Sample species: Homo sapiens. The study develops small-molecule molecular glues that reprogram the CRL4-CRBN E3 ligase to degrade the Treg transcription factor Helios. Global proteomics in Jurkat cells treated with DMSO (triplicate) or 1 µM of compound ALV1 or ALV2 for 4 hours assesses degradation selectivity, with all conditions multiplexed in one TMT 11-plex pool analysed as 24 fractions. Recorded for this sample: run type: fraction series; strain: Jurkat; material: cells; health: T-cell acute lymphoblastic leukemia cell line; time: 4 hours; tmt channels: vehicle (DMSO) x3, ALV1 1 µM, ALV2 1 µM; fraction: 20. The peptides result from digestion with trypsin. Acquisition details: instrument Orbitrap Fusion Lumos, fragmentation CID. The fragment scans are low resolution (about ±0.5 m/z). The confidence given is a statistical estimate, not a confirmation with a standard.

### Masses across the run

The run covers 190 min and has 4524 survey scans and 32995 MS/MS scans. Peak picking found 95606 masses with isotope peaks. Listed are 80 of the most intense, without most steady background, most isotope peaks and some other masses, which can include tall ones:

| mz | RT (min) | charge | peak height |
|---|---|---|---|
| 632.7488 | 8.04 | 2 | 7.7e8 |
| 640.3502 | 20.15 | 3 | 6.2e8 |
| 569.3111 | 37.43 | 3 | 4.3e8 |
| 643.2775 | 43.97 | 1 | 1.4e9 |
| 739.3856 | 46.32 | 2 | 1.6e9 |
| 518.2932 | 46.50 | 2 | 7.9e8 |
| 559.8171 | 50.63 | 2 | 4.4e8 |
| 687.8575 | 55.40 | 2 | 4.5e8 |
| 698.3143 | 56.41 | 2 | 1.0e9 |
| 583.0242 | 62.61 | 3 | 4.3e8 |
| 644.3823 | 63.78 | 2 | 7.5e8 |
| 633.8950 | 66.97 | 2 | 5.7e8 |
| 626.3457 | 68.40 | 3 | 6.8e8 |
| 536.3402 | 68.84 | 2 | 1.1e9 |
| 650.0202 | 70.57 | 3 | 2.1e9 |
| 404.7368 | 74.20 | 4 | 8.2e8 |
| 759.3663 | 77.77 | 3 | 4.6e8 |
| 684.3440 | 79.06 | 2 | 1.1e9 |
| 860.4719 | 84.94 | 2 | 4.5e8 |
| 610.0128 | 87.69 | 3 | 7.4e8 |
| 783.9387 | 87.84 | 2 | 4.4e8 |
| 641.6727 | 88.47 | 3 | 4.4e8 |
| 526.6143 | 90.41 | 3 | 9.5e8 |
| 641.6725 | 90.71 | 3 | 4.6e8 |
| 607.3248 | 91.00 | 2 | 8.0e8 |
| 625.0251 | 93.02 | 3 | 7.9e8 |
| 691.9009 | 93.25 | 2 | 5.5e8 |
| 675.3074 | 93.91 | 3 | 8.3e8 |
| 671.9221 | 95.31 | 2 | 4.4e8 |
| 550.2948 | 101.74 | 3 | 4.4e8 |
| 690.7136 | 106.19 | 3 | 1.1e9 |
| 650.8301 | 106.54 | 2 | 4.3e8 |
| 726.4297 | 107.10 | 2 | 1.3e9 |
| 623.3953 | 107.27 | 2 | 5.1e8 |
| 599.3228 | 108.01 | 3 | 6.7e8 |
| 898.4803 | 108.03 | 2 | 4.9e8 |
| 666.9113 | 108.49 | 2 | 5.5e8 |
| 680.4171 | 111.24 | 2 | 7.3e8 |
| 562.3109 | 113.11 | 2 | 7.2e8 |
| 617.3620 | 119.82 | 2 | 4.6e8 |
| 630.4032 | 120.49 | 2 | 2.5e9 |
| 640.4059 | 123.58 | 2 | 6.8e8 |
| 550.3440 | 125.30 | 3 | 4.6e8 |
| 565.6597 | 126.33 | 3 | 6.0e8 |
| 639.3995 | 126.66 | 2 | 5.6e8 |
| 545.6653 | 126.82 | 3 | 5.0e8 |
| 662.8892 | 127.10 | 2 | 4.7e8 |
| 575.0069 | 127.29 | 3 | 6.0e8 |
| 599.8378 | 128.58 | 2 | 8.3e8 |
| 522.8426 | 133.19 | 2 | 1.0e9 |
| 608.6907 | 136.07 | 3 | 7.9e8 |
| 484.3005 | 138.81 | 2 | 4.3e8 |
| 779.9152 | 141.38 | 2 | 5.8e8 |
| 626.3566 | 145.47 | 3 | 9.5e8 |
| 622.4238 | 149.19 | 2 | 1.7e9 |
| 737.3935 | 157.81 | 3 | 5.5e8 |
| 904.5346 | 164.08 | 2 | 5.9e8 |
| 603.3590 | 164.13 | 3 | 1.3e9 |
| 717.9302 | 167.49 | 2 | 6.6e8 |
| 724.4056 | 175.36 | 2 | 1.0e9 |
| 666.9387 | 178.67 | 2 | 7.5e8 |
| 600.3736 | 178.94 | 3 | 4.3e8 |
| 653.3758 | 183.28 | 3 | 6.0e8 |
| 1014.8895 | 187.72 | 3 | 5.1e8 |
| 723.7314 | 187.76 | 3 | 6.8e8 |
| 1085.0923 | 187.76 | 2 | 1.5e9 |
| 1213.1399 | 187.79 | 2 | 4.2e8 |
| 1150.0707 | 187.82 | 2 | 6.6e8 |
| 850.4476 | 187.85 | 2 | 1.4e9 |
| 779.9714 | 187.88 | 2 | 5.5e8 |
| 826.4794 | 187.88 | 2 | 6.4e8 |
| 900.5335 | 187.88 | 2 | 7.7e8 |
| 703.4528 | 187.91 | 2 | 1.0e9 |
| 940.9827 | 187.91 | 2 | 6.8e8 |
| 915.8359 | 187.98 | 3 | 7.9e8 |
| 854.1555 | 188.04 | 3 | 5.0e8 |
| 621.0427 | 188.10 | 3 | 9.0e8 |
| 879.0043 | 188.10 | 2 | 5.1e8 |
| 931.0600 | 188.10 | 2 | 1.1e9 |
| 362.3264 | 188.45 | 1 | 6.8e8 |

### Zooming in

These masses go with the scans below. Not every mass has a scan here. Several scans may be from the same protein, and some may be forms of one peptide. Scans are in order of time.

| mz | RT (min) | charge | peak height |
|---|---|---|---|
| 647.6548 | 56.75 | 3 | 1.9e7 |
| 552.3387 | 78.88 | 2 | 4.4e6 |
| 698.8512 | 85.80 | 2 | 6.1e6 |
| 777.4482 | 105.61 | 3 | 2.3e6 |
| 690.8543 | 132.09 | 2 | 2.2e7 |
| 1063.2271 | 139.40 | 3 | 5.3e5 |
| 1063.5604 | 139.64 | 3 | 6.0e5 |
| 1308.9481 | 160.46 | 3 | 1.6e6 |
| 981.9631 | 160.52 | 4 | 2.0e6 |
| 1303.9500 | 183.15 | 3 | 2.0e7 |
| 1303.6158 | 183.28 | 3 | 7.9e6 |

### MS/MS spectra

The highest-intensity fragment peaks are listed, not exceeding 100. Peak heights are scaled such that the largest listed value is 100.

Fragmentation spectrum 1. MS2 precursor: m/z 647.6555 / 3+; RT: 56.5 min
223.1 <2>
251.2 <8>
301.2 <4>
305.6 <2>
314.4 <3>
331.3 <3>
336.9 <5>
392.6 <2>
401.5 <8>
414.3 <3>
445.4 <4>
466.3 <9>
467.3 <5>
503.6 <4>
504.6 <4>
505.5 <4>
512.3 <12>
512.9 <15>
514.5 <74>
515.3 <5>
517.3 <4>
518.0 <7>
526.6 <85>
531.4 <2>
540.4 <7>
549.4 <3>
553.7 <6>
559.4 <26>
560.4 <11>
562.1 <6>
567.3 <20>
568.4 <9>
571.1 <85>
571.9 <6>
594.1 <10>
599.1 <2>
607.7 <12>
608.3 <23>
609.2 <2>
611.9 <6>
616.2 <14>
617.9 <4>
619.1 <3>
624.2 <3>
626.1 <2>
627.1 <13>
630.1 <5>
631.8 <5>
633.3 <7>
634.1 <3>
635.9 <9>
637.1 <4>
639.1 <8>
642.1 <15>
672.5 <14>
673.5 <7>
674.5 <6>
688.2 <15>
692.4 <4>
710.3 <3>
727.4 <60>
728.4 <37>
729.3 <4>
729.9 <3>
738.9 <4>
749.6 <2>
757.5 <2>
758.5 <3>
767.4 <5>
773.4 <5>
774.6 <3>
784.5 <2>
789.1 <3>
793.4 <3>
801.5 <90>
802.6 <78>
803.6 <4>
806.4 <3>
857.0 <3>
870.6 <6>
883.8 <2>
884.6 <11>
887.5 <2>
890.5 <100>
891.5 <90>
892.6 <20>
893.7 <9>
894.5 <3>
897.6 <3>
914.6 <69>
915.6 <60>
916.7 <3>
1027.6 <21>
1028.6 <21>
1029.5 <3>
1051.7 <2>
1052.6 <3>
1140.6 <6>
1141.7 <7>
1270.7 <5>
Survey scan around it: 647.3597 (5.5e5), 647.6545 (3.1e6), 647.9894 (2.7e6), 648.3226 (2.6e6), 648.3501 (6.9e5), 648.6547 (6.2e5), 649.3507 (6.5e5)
Best match: (tmt)-TNNIELHYC(cam)TGAYR (very high, 99%)
Matched peaks:
890.5,y7
801.5,b5
526.6,b7^2
571.1,y9^2
514.5,y8^2
914.6,b6
727.4,y6
559.4,b3
1027.6,y8
567.3,y5
642.1,precursor-H2O^3
688.2,b9^2
672.5,b4
607.7,b8^2
560.4,b3 M+1
568.4,y5 M+1
466.3,y4
673.5,b4 M+1
1140.6,y9
445.4,b2
897.6,b6-NH3
710.3,y6-NH3
549.4,y5-H2O
331.3,b1
1051.7,b7
531.4,a3
784.5,b5-NH3

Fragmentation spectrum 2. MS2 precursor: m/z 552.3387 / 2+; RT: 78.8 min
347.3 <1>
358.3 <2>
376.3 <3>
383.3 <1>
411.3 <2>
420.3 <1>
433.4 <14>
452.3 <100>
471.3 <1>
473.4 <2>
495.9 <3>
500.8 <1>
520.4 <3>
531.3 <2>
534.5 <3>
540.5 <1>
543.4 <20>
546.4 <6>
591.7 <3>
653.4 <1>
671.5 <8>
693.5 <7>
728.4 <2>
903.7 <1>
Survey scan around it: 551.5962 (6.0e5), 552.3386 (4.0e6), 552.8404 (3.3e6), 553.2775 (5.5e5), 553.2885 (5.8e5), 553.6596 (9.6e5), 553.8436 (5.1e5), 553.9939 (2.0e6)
Best match: LSPIM(ox)LGK(tmt) (very high, 99%)
Matched peaks:
452.3,y6^2
543.4,precursor-H2O^2
433.4,y2
671.5,b6
693.5,y4
546.4,y3
495.9,y7^2
376.3,y1
728.4,b7
411.3,b4
653.4,b6-H2O

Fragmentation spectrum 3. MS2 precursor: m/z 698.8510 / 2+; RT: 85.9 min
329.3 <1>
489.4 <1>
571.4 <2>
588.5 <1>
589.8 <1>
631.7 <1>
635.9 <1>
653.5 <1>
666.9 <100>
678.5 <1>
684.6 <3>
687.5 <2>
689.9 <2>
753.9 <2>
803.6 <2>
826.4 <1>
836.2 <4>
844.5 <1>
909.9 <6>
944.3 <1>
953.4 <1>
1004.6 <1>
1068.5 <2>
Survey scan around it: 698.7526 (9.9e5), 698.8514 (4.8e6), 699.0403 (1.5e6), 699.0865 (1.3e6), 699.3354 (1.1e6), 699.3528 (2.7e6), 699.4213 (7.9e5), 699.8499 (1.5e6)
Best match: (tmt)-VLEC(cam)LM(ox)AC(cam)R (high, 90%)
Matched peaks:
689.9,precursor-H2O^2
844.5,b5

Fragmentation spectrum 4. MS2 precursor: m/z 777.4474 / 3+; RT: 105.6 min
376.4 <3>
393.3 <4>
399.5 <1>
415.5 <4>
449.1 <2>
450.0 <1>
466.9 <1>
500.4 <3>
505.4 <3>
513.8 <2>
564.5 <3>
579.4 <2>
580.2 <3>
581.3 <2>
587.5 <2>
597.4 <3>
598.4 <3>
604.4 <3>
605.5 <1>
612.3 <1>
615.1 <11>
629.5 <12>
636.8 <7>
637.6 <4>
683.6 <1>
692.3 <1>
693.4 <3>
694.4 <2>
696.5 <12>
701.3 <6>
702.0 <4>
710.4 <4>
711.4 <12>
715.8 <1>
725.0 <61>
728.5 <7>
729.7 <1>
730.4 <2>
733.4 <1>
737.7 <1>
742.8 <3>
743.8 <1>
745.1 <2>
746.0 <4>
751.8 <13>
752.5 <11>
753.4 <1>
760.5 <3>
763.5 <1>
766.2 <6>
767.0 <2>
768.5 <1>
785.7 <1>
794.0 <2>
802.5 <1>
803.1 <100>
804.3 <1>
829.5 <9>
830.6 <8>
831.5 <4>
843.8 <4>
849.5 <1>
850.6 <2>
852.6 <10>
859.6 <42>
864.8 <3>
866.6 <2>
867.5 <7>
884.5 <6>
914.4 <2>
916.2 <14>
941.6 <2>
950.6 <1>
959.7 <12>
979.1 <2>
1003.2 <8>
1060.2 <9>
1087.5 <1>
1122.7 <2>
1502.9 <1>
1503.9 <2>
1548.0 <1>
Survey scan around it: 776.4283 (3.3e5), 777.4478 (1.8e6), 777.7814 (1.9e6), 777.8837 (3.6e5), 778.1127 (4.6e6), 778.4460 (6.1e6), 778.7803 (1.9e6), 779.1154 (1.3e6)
Best match: (tmt)-K(tmt)PLVEMDETPQVEK(tmt) (high, 90%)
Matched peaks:
751.8,b9^2
829.5,y5
415.5,y5^2
376.4,y1
505.4,y2
604.4,y3
605.5,y3 M+1

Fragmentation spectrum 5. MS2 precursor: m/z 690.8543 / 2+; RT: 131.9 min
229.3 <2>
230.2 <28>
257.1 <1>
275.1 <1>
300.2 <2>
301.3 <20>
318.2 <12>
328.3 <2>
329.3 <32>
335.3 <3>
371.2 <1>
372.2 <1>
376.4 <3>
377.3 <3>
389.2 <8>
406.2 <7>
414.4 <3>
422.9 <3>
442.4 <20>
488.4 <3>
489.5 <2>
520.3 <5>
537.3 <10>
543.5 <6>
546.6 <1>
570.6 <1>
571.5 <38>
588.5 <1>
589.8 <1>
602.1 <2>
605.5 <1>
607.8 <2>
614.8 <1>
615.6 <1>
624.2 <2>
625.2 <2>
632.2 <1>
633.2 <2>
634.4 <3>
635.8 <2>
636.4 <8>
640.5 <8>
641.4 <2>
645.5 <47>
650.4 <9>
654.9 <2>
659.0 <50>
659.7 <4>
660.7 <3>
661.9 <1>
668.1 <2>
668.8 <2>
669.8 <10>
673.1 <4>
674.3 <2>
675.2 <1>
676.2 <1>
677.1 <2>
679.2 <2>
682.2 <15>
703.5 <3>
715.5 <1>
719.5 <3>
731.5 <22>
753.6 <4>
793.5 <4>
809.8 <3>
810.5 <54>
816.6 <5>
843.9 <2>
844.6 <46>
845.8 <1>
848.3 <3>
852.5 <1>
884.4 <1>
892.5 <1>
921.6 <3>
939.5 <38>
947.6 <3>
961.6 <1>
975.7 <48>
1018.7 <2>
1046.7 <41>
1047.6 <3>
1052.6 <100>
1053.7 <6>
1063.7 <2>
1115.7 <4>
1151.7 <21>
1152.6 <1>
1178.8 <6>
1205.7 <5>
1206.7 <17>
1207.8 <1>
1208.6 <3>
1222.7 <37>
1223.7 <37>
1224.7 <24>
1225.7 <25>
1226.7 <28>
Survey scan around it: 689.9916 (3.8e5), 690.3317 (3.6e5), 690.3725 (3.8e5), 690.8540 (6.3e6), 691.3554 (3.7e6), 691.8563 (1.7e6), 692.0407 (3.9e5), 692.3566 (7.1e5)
Best match: (tmt)-VLEC(cam)LMAC(cam)R (very high, 99%)
Matched peaks:
1052.6,y8
810.5,y6
975.7,b6
844.6,b5
1046.7,b7
571.5,b3
939.5,y7
329.3,b1
731.5,b4
442.4,b2
301.3,a1
1206.7,b8
682.2,precursor-H2O^2
318.2,y2-NH3
537.3,y4
650.4,y5
389.2,y3-NH3
406.2,y3
1053.7,y8 M+1
543.5,a3
520.3,y4-NH3
793.5,y6-NH3
921.6,y7-H2O
1047.6,b7 M+1
414.4,a2
335.3,y2
703.5,a4
1018.7,a7
1207.8,b8 M+1
845.8,b5 M+1

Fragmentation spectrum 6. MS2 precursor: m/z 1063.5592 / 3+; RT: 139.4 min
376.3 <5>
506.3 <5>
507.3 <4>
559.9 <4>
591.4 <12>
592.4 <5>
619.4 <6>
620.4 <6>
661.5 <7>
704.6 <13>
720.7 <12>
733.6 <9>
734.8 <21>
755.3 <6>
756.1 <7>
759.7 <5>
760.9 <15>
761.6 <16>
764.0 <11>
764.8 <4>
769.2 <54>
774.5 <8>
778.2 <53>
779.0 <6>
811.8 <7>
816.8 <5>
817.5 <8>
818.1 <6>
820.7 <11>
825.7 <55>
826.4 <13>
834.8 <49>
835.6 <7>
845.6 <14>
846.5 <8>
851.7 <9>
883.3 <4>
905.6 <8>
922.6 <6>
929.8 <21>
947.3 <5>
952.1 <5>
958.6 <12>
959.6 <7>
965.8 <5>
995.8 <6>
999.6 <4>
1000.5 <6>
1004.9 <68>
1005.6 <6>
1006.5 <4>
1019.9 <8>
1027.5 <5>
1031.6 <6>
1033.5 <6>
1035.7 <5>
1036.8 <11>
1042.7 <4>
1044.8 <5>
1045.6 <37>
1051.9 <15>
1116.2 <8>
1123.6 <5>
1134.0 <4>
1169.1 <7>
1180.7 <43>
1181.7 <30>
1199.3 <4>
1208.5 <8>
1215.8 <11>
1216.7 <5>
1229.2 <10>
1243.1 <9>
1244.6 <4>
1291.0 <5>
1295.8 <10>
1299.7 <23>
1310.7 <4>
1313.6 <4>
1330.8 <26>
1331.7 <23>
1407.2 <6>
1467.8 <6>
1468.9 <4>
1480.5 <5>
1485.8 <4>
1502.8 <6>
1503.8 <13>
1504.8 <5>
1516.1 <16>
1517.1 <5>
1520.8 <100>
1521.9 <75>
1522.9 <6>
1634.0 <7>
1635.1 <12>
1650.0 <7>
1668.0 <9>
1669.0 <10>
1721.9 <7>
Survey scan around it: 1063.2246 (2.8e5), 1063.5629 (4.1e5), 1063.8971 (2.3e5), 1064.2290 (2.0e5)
Best match: unassigned

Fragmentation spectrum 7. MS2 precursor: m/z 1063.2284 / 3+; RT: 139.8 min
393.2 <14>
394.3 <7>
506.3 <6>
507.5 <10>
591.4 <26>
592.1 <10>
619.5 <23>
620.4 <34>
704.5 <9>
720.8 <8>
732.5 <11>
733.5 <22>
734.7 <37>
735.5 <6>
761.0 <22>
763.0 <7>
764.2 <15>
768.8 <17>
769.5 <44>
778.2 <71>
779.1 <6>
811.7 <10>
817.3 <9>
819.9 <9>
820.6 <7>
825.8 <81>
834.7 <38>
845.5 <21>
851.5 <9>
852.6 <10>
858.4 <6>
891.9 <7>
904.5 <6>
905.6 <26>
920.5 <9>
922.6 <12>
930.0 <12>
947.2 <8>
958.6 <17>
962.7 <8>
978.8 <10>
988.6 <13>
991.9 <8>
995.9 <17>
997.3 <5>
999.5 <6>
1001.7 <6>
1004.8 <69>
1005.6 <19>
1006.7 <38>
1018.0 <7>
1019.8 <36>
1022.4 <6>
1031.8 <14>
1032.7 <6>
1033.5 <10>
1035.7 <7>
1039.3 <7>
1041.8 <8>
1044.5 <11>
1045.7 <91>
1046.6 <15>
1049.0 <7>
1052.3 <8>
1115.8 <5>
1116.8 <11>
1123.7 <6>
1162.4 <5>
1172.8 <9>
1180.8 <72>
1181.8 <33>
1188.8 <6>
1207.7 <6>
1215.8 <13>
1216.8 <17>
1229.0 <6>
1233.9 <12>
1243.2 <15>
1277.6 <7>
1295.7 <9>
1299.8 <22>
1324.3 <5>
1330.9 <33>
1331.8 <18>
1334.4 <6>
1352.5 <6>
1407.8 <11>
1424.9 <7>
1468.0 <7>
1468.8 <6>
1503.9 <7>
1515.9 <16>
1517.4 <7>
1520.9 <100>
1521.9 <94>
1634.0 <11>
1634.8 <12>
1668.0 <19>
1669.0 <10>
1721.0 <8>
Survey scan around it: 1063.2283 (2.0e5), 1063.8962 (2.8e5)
Best match: (tmt)-TSENLALTGVDHSLPQDGSNAFISQK(tmt) (very high, 99%)
Matched peaks:
1520.9,y12
1521.9,y12 M+1
825.8,b14-H2O^2
1180.8,y9
778.2,b13^2
1004.8,b17^2
834.7,b14^2
734.7,b12^2
620.4,y15^3
1181.8,y9 M+1
1330.9,b11
905.6,y6-NH3
591.4,y3
761.0,y12^2
845.5,b6
1668.0,b14
1331.8,b11 M+1
958.6,b7
1215.8,b10
1634.8,y13 M+1
930.0,y15^2
922.6,y6
1233.9,b22-H2O^2
1634.0,y13
1116.8,b9
1669.0,b14 M+1
1033.5,b18^2
1295.7,y10
920.5,y15-H2O^2
704.5,y4
851.5,y5
947.2,b16^2
1721.0,y14
1503.9,y12-NH3
1123.7,y8
1207.7,y21^2
1115.8,y19^2

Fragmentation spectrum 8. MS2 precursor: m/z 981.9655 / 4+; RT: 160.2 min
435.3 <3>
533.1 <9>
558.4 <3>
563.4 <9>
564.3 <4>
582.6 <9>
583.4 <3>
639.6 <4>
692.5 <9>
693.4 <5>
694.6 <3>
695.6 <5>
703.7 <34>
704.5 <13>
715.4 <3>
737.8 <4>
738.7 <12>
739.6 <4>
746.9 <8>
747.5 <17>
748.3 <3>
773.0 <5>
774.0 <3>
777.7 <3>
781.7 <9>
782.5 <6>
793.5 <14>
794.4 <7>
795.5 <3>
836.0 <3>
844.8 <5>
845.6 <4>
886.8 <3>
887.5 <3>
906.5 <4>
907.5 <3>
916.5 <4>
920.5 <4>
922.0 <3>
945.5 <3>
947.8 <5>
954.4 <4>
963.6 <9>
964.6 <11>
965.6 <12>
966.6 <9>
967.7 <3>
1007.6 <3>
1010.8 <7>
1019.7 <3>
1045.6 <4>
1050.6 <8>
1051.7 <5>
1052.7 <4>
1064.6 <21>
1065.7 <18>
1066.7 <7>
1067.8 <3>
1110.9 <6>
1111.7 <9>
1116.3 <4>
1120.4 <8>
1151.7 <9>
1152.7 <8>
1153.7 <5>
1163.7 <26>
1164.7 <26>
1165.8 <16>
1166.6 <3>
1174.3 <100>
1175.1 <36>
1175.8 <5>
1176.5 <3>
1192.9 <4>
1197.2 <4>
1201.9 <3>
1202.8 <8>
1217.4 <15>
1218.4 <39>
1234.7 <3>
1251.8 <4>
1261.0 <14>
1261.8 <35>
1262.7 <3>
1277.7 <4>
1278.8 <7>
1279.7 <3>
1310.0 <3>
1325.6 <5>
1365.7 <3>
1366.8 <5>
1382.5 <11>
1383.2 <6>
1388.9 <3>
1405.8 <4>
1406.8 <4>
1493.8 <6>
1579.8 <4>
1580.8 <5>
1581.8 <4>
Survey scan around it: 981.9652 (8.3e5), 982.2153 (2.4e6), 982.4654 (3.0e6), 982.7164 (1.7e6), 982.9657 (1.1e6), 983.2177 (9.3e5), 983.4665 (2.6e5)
Best match: (tmt)-QLSYDEVVNQSSPSNC(cam)TVYC(cam)GGVTSGLTEQLM(ox)R (very high, 99%)
Matched peaks:
703.7,b10^2
1164.7,y21-H2O^2
1163.7,b8
1064.6,b7
1065.7,b7 M+1
1217.4,y22^2
793.5,y6
1261.0,y23^2
965.6,b6
563.4,y4
963.6,y8
582.6,b8^2
966.6,b6 M+1
1151.7,y10
692.5,y5
1050.6,y9
1152.7,y10 M+1
794.4,y6 M+1
1051.7,y9 M+1
1580.8,b12 M+1
693.4,y5 M+1
1277.7,b9
1579.8,b12
906.5,y7
564.3,y4 M+1
1405.8,b10
558.4,b3
435.3,y3
945.5,y8-H2O

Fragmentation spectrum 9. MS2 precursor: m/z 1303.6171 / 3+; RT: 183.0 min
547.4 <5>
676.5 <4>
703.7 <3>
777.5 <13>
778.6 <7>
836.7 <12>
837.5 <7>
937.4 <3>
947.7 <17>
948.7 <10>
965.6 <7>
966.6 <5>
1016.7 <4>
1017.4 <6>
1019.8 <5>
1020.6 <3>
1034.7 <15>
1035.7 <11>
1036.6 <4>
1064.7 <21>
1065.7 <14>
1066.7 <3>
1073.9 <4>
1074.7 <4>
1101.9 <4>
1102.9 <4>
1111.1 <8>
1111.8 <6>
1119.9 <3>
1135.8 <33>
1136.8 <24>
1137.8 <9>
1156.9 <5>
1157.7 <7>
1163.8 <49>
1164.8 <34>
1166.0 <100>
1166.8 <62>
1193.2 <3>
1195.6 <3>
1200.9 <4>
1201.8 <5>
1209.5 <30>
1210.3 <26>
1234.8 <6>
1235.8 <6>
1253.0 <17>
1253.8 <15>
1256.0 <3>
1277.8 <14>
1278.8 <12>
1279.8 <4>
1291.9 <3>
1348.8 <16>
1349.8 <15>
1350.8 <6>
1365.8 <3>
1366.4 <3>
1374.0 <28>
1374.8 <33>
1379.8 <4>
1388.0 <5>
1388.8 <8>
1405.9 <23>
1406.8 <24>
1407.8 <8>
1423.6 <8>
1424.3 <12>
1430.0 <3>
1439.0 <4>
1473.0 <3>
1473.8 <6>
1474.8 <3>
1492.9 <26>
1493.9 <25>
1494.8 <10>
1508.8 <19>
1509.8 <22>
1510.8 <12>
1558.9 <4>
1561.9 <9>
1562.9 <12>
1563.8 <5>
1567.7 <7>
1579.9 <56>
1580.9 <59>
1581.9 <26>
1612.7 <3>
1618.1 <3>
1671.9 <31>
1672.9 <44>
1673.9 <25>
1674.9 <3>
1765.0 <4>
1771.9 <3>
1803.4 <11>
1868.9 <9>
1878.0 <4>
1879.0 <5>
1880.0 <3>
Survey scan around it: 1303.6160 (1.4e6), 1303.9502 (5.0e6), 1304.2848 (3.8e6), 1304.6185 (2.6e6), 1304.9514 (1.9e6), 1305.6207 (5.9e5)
Against scan 8, this peptide measures about 16.00 Da lighter. Recurring here: that scan's b6, b7, b8, b9, b10 and b12. Moved by the same mass: that scan's y4 to 547.4, y5 to 676.5, y6 to 777.5, y8 to 947.7, y9 to 1034.7.
Best match: (tmt)-QLSYDEVVNQSSPSNC(cam)TVYC(cam)GGVTSGLTEQLMR (very high, 99%)
Matched peaks:
1166.0,y21^2
1580.9,b12 M+1
1579.9,b12
1163.8,b8
1672.9,b29-H2O^2
1164.8,b8 M+1
1135.8,y10
1671.9,y15
1209.5,y22^2
1374.0,y25^2
1492.9,b11
1493.9,b11 M+1
1136.8,y10 M+1
1406.8,b10 M+1
1405.9,b10
1064.7,b7
1508.8,y14
947.7,y8
1253.0,y23^2
1348.8,y13
1349.8,y13 M+1
1034.7,y9
1277.8,b9
1065.7,b7 M+1
777.5,y6
836.7,b5 or y15^2
1278.8,b9 M+1
1562.9,b12-NH3
1035.7,y9 M+1
948.7,y8 M+1
1561.9,b12-H2O
1388.8,b10-NH3
965.6,b6
778.6,y6 M+1
1234.8,y11
1879.0,b15 M+1
1563.8,b12-NH3 M+1
966.6,b6 M+1
547.4,y4
676.5,y5
1878.0,b15
1073.9,y19^2
1291.9,y12

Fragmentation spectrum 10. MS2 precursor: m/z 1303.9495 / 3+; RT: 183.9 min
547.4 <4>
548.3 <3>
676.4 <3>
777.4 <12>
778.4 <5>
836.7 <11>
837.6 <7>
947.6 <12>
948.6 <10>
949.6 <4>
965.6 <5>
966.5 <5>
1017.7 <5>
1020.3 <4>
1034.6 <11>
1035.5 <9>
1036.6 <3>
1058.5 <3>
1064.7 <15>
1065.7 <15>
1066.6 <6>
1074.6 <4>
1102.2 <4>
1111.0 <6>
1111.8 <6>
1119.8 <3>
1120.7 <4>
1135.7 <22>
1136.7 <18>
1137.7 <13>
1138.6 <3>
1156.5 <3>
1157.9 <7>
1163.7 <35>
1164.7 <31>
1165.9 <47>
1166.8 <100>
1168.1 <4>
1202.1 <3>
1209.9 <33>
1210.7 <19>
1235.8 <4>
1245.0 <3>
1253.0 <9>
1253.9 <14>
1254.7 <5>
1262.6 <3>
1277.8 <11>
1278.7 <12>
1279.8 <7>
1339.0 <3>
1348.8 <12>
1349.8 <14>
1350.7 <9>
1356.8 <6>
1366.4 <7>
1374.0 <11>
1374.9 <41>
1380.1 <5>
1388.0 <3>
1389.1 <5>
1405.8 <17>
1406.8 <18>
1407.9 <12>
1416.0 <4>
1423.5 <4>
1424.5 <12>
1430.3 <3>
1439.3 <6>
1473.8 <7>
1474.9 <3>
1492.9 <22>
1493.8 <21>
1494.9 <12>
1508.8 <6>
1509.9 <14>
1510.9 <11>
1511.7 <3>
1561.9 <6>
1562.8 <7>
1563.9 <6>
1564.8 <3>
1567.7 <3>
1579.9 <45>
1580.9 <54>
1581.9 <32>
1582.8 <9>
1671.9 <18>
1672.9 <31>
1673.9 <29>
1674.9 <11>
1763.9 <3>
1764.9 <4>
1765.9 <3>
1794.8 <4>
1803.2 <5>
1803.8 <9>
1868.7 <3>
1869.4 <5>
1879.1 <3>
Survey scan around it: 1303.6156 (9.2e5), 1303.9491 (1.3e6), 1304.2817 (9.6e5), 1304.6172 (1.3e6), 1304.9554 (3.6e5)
Compared with scan 9, this peptide measures about 1.00 Da heavier. The peaks in common include scan 9's y10, y13, y14, y15, y21^2, y22^2, y23^2 and y25^2.
Best match: (tmt)-QLSYDEVVNQSSPSN(deam)C(cam)TVYC(cam)GGVTSGLTEQLMR (low, 55%); or (tmt)-QLSYDEVVNQSSPSNC(cam)TVYC(cam)GGVTSGLTEQLMR at M+1 (very low, 20%); or (tmt)-QLSYDEVVN(deam)QSSPSNC(cam)TVYC(cam)GGVTSGLTEQLMR (very low, 5%); or something else (very low, 20%)
Matched peaks, taking the likeliest candidate:
1580.9,b12 M+1
1165.9,y21^2
1579.9,b12
1163.7,b8
1209.9,y22^2
1164.7,b8 M+1
1492.9,b11
1135.7,y10
1493.8,b11 M+1
1406.8,b10 M+1
1136.7,y10 M+1
1671.9,y15
1405.8,b10
1064.7,b7
947.6,y8
777.4,y6
1348.8,y13
1277.8,b9
836.7,y15^2 or b5
1374.0,y25^2
1034.6,y9
1253.0,y23^2
1035.5,y9 M+1
1562.8,b12-NH3
1563.9,b12-NH3 M+1
1561.9,b12-H2O
1508.8,y14
778.4,y6 M+1
965.6,b6
547.4,y4
1764.9,b14 M+1
1879.1,b15
1763.9,b14
676.4,y5

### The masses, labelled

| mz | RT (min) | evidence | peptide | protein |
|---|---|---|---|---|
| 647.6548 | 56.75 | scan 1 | (tmt)-TNNIELHYC(cam)TGAYR | INTS13 |
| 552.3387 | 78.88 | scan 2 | LSPIM(ox)LGK(tmt) | DESI1 |
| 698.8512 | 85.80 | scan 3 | (tmt)-VLEC(cam)LM(ox)AC(cam)R | INTS13 |
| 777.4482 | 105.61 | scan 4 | (tmt)-K(tmt)PLVEMDETPQVEK(tmt) | INTS13 |
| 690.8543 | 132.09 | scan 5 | (tmt)-VLEC(cam)LMAC(cam)R | INTS13 |
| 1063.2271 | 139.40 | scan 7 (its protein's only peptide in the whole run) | (tmt)-TSENLALTGVDHSLPQDGSNAFISQK(tmt) | CCNT1 (rests on one peptide) |
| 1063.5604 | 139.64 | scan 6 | unknown | - |
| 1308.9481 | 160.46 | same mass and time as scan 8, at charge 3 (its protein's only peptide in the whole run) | (tmt)-QLSYDEVVNQSSPSNC(cam)TVYC(cam)GGVTSGLTEQLM(ox)R | TIA1 (rests on one peptide) |
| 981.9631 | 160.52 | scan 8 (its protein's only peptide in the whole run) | (tmt)-QLSYDEVVNQSSPSNC(cam)TVYC(cam)GGVTSGLTEQLM(ox)R | TIA1 (rests on one peptide) |
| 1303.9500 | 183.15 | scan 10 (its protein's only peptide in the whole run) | (tmt)-QLSYDEVVNQSSPSN(deam)C(cam)TVYC(cam)GGVTSGLTEQLMR (uncertain) | TIA1, if the peptide is right (rests on one peptide) |
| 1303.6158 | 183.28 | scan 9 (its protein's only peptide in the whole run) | (tmt)-QLSYDEVVNQSSPSNC(cam)TVYC(cam)GGVTSGLTEQLMR | TIA1 (rests on one peptide) |

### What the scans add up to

- Scans 1, 3, 4 and 5: 3 peptides of Integrator complex subunit 13 (INTS13, Q9NVM9). These scans cover residues 323-336, 553-561 and 633-646 of its 706 residues.